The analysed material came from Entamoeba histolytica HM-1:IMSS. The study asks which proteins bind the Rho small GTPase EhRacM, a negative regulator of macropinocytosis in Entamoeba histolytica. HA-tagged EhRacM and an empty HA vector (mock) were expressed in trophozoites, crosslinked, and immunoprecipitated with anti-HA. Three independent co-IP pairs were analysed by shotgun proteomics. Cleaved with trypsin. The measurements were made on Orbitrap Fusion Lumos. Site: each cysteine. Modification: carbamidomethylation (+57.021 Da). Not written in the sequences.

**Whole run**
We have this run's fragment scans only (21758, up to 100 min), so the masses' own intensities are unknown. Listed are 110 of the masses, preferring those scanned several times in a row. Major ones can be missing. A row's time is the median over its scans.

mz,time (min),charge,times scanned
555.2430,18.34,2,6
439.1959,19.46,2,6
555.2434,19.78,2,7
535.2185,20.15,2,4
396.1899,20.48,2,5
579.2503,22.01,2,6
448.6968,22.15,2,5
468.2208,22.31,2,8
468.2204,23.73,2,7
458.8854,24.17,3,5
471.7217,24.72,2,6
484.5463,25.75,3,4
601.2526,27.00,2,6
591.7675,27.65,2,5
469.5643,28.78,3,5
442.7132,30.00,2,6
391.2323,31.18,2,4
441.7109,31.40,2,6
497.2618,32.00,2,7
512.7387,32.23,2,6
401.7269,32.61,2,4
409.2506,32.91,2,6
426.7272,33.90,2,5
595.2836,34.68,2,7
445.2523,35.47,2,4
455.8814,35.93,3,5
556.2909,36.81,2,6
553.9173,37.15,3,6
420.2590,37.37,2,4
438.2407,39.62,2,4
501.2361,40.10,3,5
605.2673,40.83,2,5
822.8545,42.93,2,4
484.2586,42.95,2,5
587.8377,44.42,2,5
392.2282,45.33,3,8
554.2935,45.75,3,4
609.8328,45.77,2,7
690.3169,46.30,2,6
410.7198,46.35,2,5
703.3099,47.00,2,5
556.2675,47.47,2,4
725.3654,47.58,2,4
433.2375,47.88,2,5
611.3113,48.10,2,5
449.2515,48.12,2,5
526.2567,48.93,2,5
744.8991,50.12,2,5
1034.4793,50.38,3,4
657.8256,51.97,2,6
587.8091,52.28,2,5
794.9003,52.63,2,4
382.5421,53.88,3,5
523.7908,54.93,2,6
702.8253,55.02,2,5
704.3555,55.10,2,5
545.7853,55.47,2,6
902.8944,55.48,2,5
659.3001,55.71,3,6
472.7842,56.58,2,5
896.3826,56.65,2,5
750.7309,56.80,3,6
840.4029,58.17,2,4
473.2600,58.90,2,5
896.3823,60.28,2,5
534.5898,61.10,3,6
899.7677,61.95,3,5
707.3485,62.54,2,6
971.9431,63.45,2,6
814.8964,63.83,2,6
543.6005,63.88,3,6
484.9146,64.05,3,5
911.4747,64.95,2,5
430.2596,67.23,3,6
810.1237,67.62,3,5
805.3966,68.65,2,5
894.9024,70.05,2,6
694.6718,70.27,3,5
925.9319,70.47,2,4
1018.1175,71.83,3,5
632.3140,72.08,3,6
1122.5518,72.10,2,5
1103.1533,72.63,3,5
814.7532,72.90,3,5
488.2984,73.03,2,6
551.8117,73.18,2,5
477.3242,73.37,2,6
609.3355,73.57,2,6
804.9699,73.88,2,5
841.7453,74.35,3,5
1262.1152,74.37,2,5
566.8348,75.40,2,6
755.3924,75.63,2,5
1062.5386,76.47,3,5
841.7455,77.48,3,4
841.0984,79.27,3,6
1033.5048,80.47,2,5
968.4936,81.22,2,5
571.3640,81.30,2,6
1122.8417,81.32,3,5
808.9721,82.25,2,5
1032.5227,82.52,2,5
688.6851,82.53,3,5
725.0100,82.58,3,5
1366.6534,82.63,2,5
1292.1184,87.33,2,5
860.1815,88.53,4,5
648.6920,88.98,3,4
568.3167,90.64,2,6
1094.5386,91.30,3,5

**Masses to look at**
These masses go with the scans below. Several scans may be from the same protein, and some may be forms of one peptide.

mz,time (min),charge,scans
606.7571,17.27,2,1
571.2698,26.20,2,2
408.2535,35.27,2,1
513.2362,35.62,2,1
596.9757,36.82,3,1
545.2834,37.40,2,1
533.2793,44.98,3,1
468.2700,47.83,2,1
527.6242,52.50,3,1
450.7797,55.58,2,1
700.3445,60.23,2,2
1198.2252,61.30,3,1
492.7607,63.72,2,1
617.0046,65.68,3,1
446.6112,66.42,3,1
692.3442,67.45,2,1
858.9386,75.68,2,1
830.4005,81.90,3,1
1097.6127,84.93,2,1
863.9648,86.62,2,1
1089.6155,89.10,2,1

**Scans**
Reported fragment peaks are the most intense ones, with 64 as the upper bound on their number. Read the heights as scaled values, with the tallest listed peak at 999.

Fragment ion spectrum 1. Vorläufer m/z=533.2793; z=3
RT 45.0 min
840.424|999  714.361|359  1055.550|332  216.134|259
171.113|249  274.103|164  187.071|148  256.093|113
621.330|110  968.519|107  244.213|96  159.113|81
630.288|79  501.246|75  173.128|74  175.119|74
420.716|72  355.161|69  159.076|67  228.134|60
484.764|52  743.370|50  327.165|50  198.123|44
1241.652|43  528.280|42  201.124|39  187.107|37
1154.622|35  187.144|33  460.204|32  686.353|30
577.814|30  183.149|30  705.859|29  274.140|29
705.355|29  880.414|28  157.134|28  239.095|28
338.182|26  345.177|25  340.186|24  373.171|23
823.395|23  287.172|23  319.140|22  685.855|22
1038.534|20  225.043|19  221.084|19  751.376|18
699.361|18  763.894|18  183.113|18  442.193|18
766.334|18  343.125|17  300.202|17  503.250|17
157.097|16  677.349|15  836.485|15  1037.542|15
Fragment matches:
y1	175.12
y2	338.18
y3	501.25
y4	630.29
y5	743.37
y6	840.42
y6^2	420.72
y7	968.52
y7^2	484.76
y8	1055.55
y8^2	528.28
y9	1154.62
y9^2	577.81
y10	1241.65
y10^2	621.33
y11^2	685.86
y12^2	714.36
y13^2	763.89
b2	171.11
b3	228.13
y6-NH3	823.40
y8-H2O	1037.54
y8-NH3	1038.53
y12-H2O^2	705.36
internal VG	157.10
internal GE-CO	159.08
internal SV-CO	159.11
internal GE	187.07
internal SV	187.11
internal SK-H2O	198.12
internal SK	216.13
internal GES-H2O	256.09
internal GES	274.10
internal SVS	274.14
internal PIE	340.19
internal VGES	373.17
internal PIEY	503.25
y11^2 M+1	686.35
y12-H2O^2 M+1	705.86
Possible peptides:
  AVGESVSKPIEYYR (0.99)

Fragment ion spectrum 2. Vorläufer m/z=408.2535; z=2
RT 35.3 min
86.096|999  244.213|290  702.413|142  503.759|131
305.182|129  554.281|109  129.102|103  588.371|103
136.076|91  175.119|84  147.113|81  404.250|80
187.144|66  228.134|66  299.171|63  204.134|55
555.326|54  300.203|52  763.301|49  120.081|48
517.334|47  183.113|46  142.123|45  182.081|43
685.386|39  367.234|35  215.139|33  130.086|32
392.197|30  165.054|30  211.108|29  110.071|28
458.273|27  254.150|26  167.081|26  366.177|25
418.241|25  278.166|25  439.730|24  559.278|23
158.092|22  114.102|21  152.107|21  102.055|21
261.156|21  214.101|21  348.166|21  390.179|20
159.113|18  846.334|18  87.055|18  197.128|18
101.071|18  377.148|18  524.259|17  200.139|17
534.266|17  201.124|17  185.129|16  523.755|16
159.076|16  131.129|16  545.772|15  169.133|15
Fragment matches:
y1	147.11
y2	204.13
y3	305.18
y4	404.25
y5	517.33
y6	588.37
y7	702.41
b2	228.13
b3	299.17
y1-H2O	129.10
y1-NH3	130.09
y7-NH3	685.39
b2-NH3	211.11
a2	200.14
internal TG	159.08
internal VT-H2O	183.11
internal AL	185.13
internal VT	201.12
L/I immonium	86.10
N immonium	87.06
Possible peptides:
  INALVTGK (0.99)

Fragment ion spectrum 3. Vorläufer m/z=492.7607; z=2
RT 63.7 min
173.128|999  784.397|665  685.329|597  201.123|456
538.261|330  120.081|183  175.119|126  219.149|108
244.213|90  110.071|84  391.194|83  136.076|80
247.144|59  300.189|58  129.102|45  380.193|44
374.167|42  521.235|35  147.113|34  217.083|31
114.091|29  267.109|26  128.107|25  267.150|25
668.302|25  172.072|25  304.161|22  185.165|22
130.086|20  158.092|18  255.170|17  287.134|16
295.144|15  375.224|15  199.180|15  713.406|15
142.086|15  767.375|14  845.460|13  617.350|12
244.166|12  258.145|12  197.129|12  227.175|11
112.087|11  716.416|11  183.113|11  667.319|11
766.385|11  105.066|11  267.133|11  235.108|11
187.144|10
Fragment matches:
y1	175.12
y2	304.16
y3	391.19
y4	538.26
y5	685.33
y6	784.40
b2	201.12
b3	300.19
y1-NH3	158.09
y2-NH3	287.13
y3-NH3	374.17
y4-NH3	521.24
y5-H2O	667.32
y5-NH3	668.30
y6-H2O	766.39
y6-NH3	767.38
b2-H2O	183.11
a2	173.13
internal SE	217.08
internal VF-CO	219.15
internal FS	235.11
internal VF	247.14
internal FF-CO	267.15
internal FF	295.14
R-NH3 immonium	112.09
F immonium	120.08
Possible peptides:
  SIVFFSER (0.99)

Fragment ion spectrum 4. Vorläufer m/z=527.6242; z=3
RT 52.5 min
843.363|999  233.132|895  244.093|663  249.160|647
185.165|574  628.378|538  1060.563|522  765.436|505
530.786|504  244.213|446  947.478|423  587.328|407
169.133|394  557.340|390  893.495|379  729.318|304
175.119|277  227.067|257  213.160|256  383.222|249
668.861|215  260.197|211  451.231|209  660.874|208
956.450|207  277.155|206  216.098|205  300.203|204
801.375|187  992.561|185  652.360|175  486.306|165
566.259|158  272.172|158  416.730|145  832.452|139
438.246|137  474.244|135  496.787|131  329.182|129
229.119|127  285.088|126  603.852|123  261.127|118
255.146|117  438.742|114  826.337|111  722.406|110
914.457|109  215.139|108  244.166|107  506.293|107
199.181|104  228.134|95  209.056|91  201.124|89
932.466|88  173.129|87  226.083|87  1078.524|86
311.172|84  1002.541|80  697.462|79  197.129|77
Fragment matches:
y1	175.12
y2	272.17
y4	486.31
y5	557.34
y6	628.38
y7	765.44
y7^2	383.22
y8	893.50
y9	992.56
y9^2	496.79
y11^2	603.85
y12^2	660.87
b2	261.13
y2-NH3	255.15
y8-H2O^2	438.25
y8-NH3^2	438.74
y12-NH3^2	652.36
b2-CH4SO	197.13
b3-CH4SO	311.17
a2	233.13
precursor-CH4SO^3	506.29
internal INT	329.18
Possible peptides:
  M(ox)INTLVQHAATLPR (0.99)
Probable second peptide in the scan: VLNYDFER [z=2] - b2 213.16, y3 451.23, y4 566.26, y5 729.32, y6 843.36, y7 956.45

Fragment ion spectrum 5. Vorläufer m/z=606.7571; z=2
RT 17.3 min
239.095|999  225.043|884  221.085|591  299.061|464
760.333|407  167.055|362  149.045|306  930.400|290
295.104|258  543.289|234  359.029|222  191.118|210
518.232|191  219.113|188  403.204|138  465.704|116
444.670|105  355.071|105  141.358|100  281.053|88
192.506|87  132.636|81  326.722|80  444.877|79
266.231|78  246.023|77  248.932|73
Fragment matches:
y3	403.20
y4	518.23
y6	760.33
b2	219.11
y8-CH4SO	930.40
a2	191.12
Possible peptides:
  FASM(ox)NQDNNR (0.90)

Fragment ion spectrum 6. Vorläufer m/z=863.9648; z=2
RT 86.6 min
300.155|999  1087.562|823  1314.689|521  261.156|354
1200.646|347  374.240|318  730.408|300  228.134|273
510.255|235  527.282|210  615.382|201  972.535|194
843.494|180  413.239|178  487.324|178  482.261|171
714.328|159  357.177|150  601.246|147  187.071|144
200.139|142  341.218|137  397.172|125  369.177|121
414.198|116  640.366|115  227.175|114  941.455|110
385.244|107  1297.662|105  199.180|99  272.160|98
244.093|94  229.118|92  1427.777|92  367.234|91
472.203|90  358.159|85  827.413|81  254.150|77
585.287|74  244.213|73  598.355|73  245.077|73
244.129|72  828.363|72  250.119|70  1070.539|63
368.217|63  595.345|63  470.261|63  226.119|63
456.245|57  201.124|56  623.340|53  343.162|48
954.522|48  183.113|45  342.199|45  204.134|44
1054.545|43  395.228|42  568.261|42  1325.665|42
Fragment matches:
y2	261.16
y3	374.24
y4	487.32
y5	615.38
y6	730.41
y7	843.49
y8	972.54
y9	1087.56
y10	1200.65
y11	1314.69
y12	1427.78
b2	187.07
b3	300.16
b4	413.24
b5	527.28
b6	640.37
y2-NH3	244.13
y5-NH3	598.36
y8-H2O	954.52
y9-NH3	1070.54
y11-NH3	1297.66
b4-H2O	395.23
b5-NH3	510.26
b6-NH3	623.34
a3	272.16
a4	385.24
internal LL-CO	199.18
internal LN-CO	200.14
internal DL-CO	201.12
internal LL	227.18
internal LN	228.13
internal DL	229.12
internal DQ	244.09
internal DE	245.08
internal LLN	341.22
internal NID	343.16
internal IDQ	357.18
internal IDE	358.16
internal DLLN	456.25
internal IDQI	470.26
internal NIDE	472.20
Possible peptides:
  ADLLNIDEIDQILNK (0.99)

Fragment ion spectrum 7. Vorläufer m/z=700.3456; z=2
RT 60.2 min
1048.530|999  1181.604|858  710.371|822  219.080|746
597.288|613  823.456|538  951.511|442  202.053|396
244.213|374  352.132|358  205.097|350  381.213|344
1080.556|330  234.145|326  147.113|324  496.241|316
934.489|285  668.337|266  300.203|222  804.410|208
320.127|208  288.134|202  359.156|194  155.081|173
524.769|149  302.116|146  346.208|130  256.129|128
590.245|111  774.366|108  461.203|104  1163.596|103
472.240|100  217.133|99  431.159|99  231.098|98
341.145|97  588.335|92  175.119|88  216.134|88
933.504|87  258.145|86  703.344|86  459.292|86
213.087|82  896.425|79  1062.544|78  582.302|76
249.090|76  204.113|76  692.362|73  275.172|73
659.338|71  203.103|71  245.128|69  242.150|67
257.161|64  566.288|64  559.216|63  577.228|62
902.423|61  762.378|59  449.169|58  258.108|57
Fragment matches:
y1	147.11
y2	234.15
y3	381.21
y4	496.24
y5	597.29
y6	710.37
y7	823.46
y8	951.51
y9	1080.56
y10	1181.60
b2	219.08
b3	320.13
b4	449.17
b5	577.23
y2-H2O	216.13
y6-H2O	692.36
y8-H2O	933.50
y8-NH3	934.49
y9-H2O	1062.54
y10-H2O	1163.60
y10-H2O^2	582.30
b2-CH4SO	155.08
b3-CH4SO	256.13
b3-H2O	302.12
b4-H2O	431.16
b5-H2O	559.22
internal TE-CO	203.10
internal TE-H2O	213.09
internal TE	231.10
internal QI	242.15
internal M(ox)T	249.09
internal EQ	258.11
internal TEQ-H2O	341.15
internal TEQ	359.16
internal TEQI	472.24
Possible peptides:
  AM(ox)TEQILTDFSK (0.99)
Probable second peptide in the scan: FGM(ox)PFTDELAQK [z=2] - b2 205.10, y2 275.17, y3 346.21, b3 352.13, y4 459.29, y5 588.34, y7 804.41, y9 1048.53

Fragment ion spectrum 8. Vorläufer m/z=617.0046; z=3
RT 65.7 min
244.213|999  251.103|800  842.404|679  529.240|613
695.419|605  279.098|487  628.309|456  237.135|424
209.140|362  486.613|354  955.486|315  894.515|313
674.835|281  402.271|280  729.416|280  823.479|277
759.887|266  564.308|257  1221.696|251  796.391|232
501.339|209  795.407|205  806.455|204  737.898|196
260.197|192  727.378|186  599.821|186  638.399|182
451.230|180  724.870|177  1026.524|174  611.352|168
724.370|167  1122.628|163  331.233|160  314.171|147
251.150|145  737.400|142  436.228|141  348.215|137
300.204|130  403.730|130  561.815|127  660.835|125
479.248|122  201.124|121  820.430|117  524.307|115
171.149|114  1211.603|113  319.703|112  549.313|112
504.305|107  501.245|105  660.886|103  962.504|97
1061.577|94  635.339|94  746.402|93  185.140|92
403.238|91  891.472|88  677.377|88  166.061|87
Fragment matches:
y2	260.20
y3	331.23
y4	402.27
y5	501.34
y6	638.40
y6^2	319.70
y7	695.42
y7^2	348.22
y8	823.48
y9	894.52
y10^2	504.31
y11	1122.63
y11^2	561.82
y12	1221.70
y12^2	611.35
y13^2	660.89
y14^2	729.42
y14^3	486.61
y15^3	524.31
b2	279.10
b4	529.24
b5	628.31
b6	727.38
b7	842.40
b8	955.49
b9	1026.52
b11	1211.60
b12^2	674.84
b13^2	724.37
b14^2	759.89
b15^2	795.41
y8-NH3	806.46
y8-NH3^2	403.73
a2	251.10
a4	501.25
internal HV-CO	209.14
internal HV	237.14
internal IH	251.15
internal VVD	314.17
internal HVVD	451.23
b13^2 M+1	724.87
Possible peptides:
  DYIHVVDLAQGHVAALK (0.99)

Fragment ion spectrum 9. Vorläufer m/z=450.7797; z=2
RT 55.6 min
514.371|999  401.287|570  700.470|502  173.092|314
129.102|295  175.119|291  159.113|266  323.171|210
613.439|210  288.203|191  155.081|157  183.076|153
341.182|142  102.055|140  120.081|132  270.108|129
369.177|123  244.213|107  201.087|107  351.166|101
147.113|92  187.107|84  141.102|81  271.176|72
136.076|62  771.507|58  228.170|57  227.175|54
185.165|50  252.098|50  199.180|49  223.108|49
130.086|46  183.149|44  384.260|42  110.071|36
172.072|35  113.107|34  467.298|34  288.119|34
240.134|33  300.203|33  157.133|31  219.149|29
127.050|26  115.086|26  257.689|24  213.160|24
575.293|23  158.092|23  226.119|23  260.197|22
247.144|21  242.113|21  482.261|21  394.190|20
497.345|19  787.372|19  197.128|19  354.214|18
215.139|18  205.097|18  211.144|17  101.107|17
Fragment matches:
y1	175.12
y2	288.20
y3	401.29
y4	514.37
y4^2	257.69
y5	613.44
y6	700.47
y7	771.51
b2	201.09
b3	288.12
y1-NH3	158.09
y2-NH3	271.18
y3-NH3	384.26
y4-NH3	497.35
b2-H2O	183.08
b3-H2O	270.11
b4-H2O	369.18
b5-H2O	482.26
a1	102.06
a2	173.09
internal SV-CO	159.11
internal VI-CO	185.17
internal SV	187.11
internal IL-CO	199.18
internal VI	213.16
internal IL	227.18
Possible peptides:
  EASVILLR (0.99)

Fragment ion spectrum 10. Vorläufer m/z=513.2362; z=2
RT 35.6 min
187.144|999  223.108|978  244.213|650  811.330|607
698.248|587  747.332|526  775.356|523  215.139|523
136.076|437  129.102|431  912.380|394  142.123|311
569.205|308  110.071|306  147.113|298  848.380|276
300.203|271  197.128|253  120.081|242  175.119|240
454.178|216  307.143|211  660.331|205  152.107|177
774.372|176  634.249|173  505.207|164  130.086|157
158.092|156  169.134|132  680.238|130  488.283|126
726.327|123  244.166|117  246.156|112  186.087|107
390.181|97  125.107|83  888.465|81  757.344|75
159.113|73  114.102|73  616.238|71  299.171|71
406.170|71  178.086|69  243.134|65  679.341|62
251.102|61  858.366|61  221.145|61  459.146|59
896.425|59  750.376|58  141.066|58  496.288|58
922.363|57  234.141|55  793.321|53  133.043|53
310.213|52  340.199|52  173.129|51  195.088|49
Fragment matches:
y1	147.11
y2	307.14
y3	454.18
y4	569.21
y5	698.25
y6	811.33
y6^2	406.17
y7	912.38
b2	215.14
y1-H2O	129.10
y1-NH3	130.09
y3-CH4SO	390.18
y4-CH4SO	505.21
y5-CH4SO	634.25
y5-H2O	680.24
y6-CH4SO	747.33
y6-H2O	793.32
y7-CH4SO	848.38
b2-H2O	197.13
b3-H2O	310.21
a2	187.14
C(cam) immonium	133.04
Possible peptides:
  LTLEDM(ox)CK (0.99)

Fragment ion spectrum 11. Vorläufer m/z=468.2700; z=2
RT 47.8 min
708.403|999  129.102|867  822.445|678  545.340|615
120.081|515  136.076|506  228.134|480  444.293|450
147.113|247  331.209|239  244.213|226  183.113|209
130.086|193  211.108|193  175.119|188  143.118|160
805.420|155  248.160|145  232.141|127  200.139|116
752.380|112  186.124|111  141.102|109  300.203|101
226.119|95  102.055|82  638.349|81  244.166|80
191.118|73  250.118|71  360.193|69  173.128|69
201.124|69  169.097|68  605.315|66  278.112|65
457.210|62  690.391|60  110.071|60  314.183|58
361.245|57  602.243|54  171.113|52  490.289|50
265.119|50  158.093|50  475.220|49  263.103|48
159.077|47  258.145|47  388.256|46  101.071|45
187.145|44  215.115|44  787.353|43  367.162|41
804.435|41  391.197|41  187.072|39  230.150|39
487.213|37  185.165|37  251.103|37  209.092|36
Fragment matches:
y1	175.12
y2	232.14
y3	331.21
y4	444.29
y5	545.34
y6	708.40
y7	822.45
b2	228.13
b3	391.20
y1-NH3	158.09
y2-NH3	215.12
y3-NH3	314.18
y6-H2O	690.39
y7-H2O	804.44
y7-NH3	805.42
b2-NH3	211.11
b4-NH3	475.22
a2	200.14
internal NY-CO	250.12
internal YT	265.12
internal NY	278.11
Y immonium	136.08
Possible peptides:
  INYTIVGR (0.99)

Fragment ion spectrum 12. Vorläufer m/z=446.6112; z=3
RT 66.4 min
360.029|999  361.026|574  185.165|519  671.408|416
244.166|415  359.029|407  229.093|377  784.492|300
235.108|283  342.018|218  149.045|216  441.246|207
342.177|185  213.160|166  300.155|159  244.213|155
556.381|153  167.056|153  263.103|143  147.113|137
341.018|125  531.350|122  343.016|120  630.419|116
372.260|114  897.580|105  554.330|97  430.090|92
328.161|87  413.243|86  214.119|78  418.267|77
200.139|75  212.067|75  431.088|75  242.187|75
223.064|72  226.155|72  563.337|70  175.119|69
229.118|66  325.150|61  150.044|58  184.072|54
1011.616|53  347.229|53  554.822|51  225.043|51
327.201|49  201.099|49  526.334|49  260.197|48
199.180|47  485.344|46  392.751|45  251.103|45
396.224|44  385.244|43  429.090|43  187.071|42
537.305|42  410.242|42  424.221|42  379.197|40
Fragment matches:
y1	147.11
y2	244.17
y3	372.26
y4	485.34
y5	556.38
y6	671.41
y7	784.49
y7^2	392.75
y8	897.58
y9	1011.62
y10^2	563.34
b2	213.16
b3	327.20
b4	441.25
b5	554.33
y2-H2O	226.16
y10-NH3^2	554.82
b4-NH3	424.22
b5-NH3	537.31
a2	185.17
a5	526.33
internal LDA	300.16
internal VNN	328.16
internal NNL	342.18
internal LLDA	413.24
Possible peptides:
  IVNNLLDALKPK (0.99)

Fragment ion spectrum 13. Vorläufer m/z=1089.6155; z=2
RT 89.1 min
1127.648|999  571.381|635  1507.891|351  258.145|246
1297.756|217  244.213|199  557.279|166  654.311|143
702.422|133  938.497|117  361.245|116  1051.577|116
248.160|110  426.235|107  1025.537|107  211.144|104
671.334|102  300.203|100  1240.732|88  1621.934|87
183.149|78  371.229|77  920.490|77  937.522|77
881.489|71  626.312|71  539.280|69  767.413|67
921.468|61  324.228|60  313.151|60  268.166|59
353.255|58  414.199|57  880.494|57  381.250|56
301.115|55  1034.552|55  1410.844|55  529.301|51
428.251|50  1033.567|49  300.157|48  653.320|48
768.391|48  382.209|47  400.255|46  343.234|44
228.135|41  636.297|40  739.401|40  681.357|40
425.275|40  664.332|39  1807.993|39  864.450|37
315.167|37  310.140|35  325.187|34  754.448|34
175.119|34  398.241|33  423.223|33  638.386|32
Fragment matches:
y2	248.16
y3	361.25
y5	571.38
y6	702.42
y10	1127.65
y11	1240.73
y12	1297.76
y13	1410.84
y14	1507.89
y14^2	754.45
y15	1621.93
y17	1807.99
b3	258.15
b4	371.23
b5	428.25
b7	671.33
b8	768.39
b10	938.50
b11	1051.58
y3-H2O	343.23
b6-H2O	539.28
b7-H2O	653.32
b7-NH3	654.31
b9-NH3	864.45
b10-H2O	920.49
b10-NH3	921.47
b11-H2O	1033.57
b11-NH3	1034.55
a5	400.26
internal PL-CO	183.15
internal PL	211.14
internal NL	228.14
internal PLG	268.17
internal LGE	300.16
internal GEN	301.12
internal PTN	313.15
internal PII	324.23
internal NPL	325.19
internal PLGI	381.25
internal NPLG	382.21
internal LGEN	414.20
internal PIIT	425.28
internal IPTN	426.24
internal PTNLM	557.28
Possible peptides:
  SGLLGENPLGIPTNLMPIITK (0.99)

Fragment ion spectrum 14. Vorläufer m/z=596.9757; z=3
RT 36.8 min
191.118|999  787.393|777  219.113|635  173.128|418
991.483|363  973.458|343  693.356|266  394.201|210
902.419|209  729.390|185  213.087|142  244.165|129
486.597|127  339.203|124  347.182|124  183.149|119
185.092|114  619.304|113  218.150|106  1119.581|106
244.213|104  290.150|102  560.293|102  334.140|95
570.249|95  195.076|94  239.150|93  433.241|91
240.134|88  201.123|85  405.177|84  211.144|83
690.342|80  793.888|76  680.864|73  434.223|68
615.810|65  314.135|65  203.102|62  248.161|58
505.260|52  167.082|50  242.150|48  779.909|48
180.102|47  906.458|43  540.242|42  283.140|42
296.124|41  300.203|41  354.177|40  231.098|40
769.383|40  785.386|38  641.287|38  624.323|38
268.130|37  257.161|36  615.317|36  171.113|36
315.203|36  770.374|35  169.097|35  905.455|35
Fragment matches:
y2	248.16
y4	433.24
y6	693.36
y6^2	347.18
y9	991.48
y10	1119.58
y10^2	560.29
y11^2	624.32
y12^2	680.86
y13^2	729.39
y13^3	486.60
y14^2	779.91
b2	231.10
y3-NH3^2	180.10
y11-H2O^2	615.32
y11-NH3^2	615.81
b2-H2O	213.09
b3-H2O	314.14
a2	203.10
internal PLQ	339.20
Possible peptides:
  ETTPLQKPSNPYGQTK (0.99)
Probable second peptide in the scan: AFADPANATDAK [z=2] - y2 218.15, b2 219.11, b3 290.15, b4 405.18, y4 434.22, y5 505.26, y6 619.30, y7 690.34, y8 787.39, y9 902.42, y10 973.46

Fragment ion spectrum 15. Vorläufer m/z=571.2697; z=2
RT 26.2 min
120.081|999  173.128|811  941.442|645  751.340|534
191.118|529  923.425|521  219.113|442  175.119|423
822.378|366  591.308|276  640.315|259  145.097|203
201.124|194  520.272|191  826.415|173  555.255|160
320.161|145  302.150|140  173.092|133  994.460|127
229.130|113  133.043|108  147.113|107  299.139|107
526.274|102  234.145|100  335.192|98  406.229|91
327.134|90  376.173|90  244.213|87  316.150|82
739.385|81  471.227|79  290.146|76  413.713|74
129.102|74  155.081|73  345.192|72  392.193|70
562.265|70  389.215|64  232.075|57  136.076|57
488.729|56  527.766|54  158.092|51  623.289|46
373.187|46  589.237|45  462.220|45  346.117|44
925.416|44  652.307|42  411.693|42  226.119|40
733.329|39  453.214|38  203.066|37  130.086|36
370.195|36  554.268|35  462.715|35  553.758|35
Fragment matches:
y1	147.11
y2	234.15
y3	335.19
y4	406.23
y5	520.27
y6	591.31
y7	751.34
y7^2	376.17
y8	822.38
y8^2	411.69
y9	923.43
y9^2	462.22
y10	994.46
b2	219.11
b3	320.16
y1-H2O	129.10
y1-NH3	130.09
y7-H2O	733.33
y9-H2O^2	453.21
y10-H2O^2	488.73
b3-H2O	302.15
b4-H2O	373.19
a2	191.12
precursor-H2O^2	562.27
internal AT-CO	145.10
internal AT-H2O	155.08
internal AT	173.09
internal AC	232.08
internal CAN	346.12
F immonium	120.08
C(cam) immonium	133.04
Possible peptides:
  FATACANATSK (0.99)

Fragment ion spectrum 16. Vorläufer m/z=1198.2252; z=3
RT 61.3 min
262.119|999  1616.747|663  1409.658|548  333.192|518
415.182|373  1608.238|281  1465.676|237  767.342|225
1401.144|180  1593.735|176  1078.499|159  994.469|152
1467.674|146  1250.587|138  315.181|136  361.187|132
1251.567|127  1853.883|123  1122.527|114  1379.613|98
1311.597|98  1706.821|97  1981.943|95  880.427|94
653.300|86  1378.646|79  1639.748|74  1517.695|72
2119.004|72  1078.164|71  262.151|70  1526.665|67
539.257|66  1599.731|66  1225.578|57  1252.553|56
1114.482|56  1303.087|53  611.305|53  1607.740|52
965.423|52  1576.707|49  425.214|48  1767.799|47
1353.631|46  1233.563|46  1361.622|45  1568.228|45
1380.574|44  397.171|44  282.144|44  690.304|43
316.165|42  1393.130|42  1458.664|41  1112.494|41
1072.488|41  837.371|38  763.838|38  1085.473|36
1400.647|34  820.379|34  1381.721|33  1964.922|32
Fragment matches:
y2	262.15
y3	425.21
y4	539.26
y5	653.30
y6	767.34
y7	880.43
y8	994.47
y9	1122.53
y10	1250.59
y11	1378.65
y12	1465.68
y13	1593.74
y14	1706.82
y15	1853.88
y16	1981.94
y17	2119.00
y21^2	1311.60
y23^2	1409.66
y25^2	1517.70
y26^2	1568.23
y27^2	1616.75
b3	262.12
b4	361.19
y10-NH3	1233.56
y11-NH3	1361.62
y13-NH3	1576.71
y16-NH3	1964.92
y21-NH3^2	1303.09
y23-H2O^2	1400.65
y23-NH3^2	1401.14
y24-NH3^2	1458.66
y27-H2O^2	1607.74
y27-NH3^2	1608.24
a4	333.19
internal PTTD	415.18
internal PTTDPV	611.31
Possible peptides:
  GFGVPTTDPVSCQQHQFIQSQQQNINNNYSR (0.99)

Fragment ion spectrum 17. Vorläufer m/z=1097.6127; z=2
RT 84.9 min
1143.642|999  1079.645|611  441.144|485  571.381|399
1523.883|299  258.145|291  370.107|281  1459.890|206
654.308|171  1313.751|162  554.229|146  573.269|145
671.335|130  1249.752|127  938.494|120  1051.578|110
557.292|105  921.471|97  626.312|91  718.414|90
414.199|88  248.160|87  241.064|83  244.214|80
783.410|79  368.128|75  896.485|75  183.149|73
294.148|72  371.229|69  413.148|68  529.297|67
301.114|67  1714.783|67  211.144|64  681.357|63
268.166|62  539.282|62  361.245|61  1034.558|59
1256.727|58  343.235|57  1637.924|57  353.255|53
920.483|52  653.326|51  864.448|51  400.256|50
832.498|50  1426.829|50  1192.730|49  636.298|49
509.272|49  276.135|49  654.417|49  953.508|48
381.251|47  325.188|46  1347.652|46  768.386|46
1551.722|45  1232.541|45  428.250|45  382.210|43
Against scan 13, the neutral mass is about 15.99 Da heavier. Recurring here: that scan's b5, b7, b8, b10, b11, y2, y3 and y5. Shifted by that mass: scan 13's y6 to 718.41, y10 to 1143.64, y11 to 1256.73, y12 to 1313.75, y13 to 1426.83.
Fragment matches:
y2	248.16
y3	361.25
y5	571.38
y6	718.41
y10	1143.64
y11	1256.73
y12	1313.75
y13	1426.83
y14	1523.88
y15	1637.92
b3	258.15
b4	371.23
b5	428.25
b6	557.29
b7	671.34
b8	768.39
b10	938.49
b11	1051.58
y3-H2O	343.24
y6-CH4SO	654.42
y10-CH4SO	1079.65
y11-CH4SO	1192.73
y12-CH4SO	1249.75
y14-CH4SO	1459.89
b6-H2O	539.28
b7-H2O	653.33
b7-NH3	654.31
b9-NH3	864.45
b10-H2O	920.48
b10-NH3	921.47
b11-NH3	1034.56
a5	400.26
a6	529.30
internal PL-CO	183.15
internal PL	211.14
internal PLG	268.17
internal GEN	301.11
internal NPL	325.19
internal PLGI	381.25
internal NPLG	382.21
internal LGEN	414.20
internal PTNLM(ox)	573.27
Possible peptides:
  SGLLGENPLGIPTNLM(ox)PIITK (0.99)

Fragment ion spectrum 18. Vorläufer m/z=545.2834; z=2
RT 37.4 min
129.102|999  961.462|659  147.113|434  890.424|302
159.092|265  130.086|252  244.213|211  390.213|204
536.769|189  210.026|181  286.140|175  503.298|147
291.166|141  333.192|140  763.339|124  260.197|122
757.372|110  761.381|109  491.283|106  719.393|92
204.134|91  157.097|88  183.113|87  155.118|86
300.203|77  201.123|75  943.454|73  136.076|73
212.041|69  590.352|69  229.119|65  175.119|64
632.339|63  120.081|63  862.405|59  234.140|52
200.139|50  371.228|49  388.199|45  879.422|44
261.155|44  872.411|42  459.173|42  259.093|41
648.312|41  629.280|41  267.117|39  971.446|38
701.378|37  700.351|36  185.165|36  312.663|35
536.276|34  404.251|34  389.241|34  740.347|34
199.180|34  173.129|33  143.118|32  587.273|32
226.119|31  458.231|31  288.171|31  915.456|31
Fragment matches:
y1	147.11
y2	333.19
y3	390.21
y4	503.30
y5	632.34
y6	761.38
y7	890.42
y8	961.46
b2	200.14
b5	587.27
b6	700.35
b7	757.37
b8	943.45
y1-H2O	129.10
y1-NH3	130.09
y7-H2O	872.41
b2-NH3	183.11
b7-NH3	740.35
a8	915.46
precursor-H2O^2	536.28
precursor-NH3^2	536.77
internal EE	259.09
internal AEEE	459.17
W immonium	159.09
Possible peptides:
  KAEEELGWK (0.99)

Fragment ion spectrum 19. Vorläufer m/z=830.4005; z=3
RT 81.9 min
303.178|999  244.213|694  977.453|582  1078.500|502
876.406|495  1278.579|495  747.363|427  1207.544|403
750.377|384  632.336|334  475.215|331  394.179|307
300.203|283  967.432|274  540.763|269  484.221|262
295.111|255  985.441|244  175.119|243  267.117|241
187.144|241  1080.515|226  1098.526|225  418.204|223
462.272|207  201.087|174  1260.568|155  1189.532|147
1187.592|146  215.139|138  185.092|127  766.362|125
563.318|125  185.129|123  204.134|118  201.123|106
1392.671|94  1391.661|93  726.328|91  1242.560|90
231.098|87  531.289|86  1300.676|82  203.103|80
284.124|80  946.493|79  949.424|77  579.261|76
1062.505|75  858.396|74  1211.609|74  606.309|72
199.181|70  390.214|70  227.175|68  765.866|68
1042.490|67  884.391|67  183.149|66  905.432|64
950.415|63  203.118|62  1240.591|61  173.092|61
Fragment matches:
y1	175.12
y2	303.18
y3	418.20
y4	531.29
y5	632.34
y6	747.36
y7	876.41
y8	977.45
y9	1078.50
y10	1207.54
y11	1278.58
y12	1391.66
b2	295.11
b3	394.18
b5	579.26
b6	726.33
b8	884.39
b9	985.44
b10	1098.53
b11	1211.61
y7-H2O	858.40
y10-H2O	1189.53
y11-H2O	1260.57
b9-H2O	967.43
b10-H2O	1080.52
a2	267.12
internal AE-CO	173.09
internal TT-H2O	185.09
internal IA	185.13
internal TL-CO	187.14
internal LI-CO	199.18
internal AE	201.09
internal TT	203.10
internal TL	215.14
internal LI	227.18
internal ET	231.10
y12 M+1	1392.67
Possible peptides:
  M(ox)FVGQFGTTLIAETTEDTIDQR (0.99)

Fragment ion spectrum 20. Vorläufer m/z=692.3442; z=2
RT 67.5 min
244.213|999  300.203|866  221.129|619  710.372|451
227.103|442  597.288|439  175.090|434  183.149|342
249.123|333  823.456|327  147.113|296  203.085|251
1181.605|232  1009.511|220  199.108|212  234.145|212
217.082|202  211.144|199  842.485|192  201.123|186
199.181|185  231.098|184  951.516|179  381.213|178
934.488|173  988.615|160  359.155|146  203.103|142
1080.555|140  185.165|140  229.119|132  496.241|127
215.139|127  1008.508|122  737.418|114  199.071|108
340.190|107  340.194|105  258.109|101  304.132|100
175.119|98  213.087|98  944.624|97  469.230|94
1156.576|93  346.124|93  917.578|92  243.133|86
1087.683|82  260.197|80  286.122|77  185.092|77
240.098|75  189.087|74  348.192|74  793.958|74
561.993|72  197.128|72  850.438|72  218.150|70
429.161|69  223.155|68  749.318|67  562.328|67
Compared with scan 7, the neutral mass is about 16.00 Da lighter. Shared peaks include scan 7's y3, y4, y5, y6, y7, y8, y9 and y10. Moved by the same mass: that scan's b3 to 304.13.
Fragment matches:
y1	147.11
y2	234.15
y3	381.21
y4	496.24
y5	597.29
y6	710.37
y7	823.46
y8	951.52
y9	1080.56
y10	1181.61
b2	203.09
b3	304.13
y8-NH3	934.49
b3-H2O	286.12
a2	175.09
internal TEQ	359.16
Possible peptides:
  AMTEQILTDFSK (0.99)

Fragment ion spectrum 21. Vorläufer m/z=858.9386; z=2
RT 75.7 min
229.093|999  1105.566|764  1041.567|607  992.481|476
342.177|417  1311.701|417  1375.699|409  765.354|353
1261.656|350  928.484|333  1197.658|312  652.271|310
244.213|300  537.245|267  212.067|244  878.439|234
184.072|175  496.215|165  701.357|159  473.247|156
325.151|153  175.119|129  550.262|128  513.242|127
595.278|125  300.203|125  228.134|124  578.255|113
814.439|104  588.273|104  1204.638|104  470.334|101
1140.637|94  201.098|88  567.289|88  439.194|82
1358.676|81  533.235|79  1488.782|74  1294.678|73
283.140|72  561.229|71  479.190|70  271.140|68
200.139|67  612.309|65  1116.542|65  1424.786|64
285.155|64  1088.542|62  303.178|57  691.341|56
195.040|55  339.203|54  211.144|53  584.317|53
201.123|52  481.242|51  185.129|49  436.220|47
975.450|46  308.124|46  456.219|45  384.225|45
Fragment matches:
y1	175.12
y2	303.18
y4	537.25
y5	652.27
y6	765.35
y7	878.44
y8	992.48
y9	1105.57
y10	1204.64
y11	1261.66
y12	1375.70
y13	1488.78
b2	229.09
b3	342.18
b4	456.22
b5	513.24
b6	612.31
y4-CH4SO	473.25
y5-CH4SO	588.27
y6-CH4SO	701.36
y7-CH4SO	814.44
y8-CH4SO	928.48
y8-NH3	975.45
y9-CH4SO	1041.57
y9-NH3	1088.54
y10-CH4SO	1140.64
y11-CH4SO	1197.66
y12-CH4SO	1311.70
y12-NH3	1358.68
y13-CH4SO	1424.79
b2-NH3	212.07
b3-NH3	325.15
b4-NH3	439.19
b5-NH3	496.22
b6-NH3	595.28
a2	201.10
a6	584.32
internal NL-CO	200.14
internal NL	228.13
internal NGV	271.14
internal LNG	285.16
internal LNGV	384.23
Possible peptides:
  NNLNGVLNLLDSM(ox)QR (0.99)

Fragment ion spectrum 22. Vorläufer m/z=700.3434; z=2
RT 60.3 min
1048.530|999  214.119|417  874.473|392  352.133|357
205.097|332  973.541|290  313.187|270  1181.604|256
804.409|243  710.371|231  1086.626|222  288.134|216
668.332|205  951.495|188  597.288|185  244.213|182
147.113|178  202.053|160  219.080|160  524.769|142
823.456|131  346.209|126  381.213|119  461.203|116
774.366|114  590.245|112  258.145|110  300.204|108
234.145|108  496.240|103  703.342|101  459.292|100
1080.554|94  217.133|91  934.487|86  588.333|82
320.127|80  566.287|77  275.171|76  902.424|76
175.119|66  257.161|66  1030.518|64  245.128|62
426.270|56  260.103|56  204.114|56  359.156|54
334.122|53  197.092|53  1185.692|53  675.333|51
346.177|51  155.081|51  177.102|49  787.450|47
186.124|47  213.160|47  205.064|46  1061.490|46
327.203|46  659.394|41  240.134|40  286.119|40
The same precursor as scan 7 and at about the same time. The peaks in common include that scan's y2, y3, y4, y5, y6, y7, y9 and y10.
Fragment matches:
y1	147.11
y2	234.15
y3	381.21
y4	496.24
y5	597.29
y6	710.37
y7	823.46
y9	1080.55
y10	1181.60
b2	219.08
b3	320.13
y8-NH3	934.49
b2-CH4SO	155.08
Possible peptides:
  AM(ox)TEQILTDFSK (0.99)
Probable second peptide in the scan: VNVLVSQNGSLLR [z=2] - y1 175.12, b2 214.12, b3 313.19, b4 426.27, y8 874.47, y9 973.54, y10 1086.63, y11 1185.69

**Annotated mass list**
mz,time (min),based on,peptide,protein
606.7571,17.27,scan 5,FASM(ox)NQDNNR,Uncharacterized protein (C4M0Y9)
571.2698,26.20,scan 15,FATACANATSK,Uncharacterized protein (C4M0Y9)
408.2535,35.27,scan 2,INALVTGK,Uncharacterized protein (C4M0Y9)
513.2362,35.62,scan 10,LTLEDM(ox)CK,UDP-glucose 4-epimerase (C4M746)
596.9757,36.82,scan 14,ETTPLQKPSNPYGQTK,UDP-glucose 4-epimerase (C4M746)
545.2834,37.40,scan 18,KAEEELGWK,UDP-glucose 4-epimerase (C4M746)
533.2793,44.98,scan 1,AVGESVSKPIEYYR,UDP-glucose 4-epimerase (C4M746)
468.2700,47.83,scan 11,INYTIVGR,UDP-glucose 4-epimerase (C4M746)
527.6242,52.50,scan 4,M(ox)INTLVQHAATLPR,Uncharacterized protein (C4M0Y9)
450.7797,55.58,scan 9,EASVILLR,UDP-glucose 4-epimerase (C4M746)
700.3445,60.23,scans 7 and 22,AM(ox)TEQILTDFSK,UDP-glucose 4-epimerase (C4M746)
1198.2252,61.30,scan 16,GFGVPTTDPVSCQQHQFIQSQQQNINNNYSR,Uncharacterized protein (C4M0Y9)
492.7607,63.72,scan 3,SIVFFSER,Uncharacterized protein (C4M0Y9)
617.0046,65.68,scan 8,DYIHVVDLAQGHVAALK,UDP-glucose 4-epimerase (C4M746)
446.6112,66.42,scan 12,IVNNLLDALKPK,Uncharacterized protein (C4M0Y9)
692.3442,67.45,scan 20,AMTEQILTDFSK,UDP-glucose 4-epimerase (C4M746)
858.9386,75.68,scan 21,NNLNGVLNLLDSM(ox)QR,UDP-glucose 4-epimerase (C4M746)
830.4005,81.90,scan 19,M(ox)FVGQFGTTLIAETTEDTIDQR,Uncharacterized protein (C4M0Y9)
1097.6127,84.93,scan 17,SGLLGENPLGIPTNLM(ox)PIITK,UDP-glucose 4-epimerase (C4M746)
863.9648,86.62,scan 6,ADLLNIDEIDQILNK,UDP-glucose 4-epimerase (C4M746)
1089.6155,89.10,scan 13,SGLLGENPLGIPTNLMPIITK,UDP-glucose 4-epimerase (C4M746)

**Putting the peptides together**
- Scans 1, 6, 7, 8, 9, 10, 11, 13, 14, 17, 18, 20, 21 and 22: 11 peptides of UDP-glucose 4-epimerase (EHI_192050, C4M746). These scans cover residues 62-76, 90-118, 143-170, 174-181, 191-211, 237-253, 289-296, 310-318 and 321-328 of its 341 residues.
- Scans 2, 3, 4, 5, 12, 15, 16 and 19: 8 peptides of Uncharacterized protein (EHI_135020, C4M0Y9). These scans cover residues 10-28, 74-87, 101-108, 121-142, 157-168 and 177-217 of its 349 residues.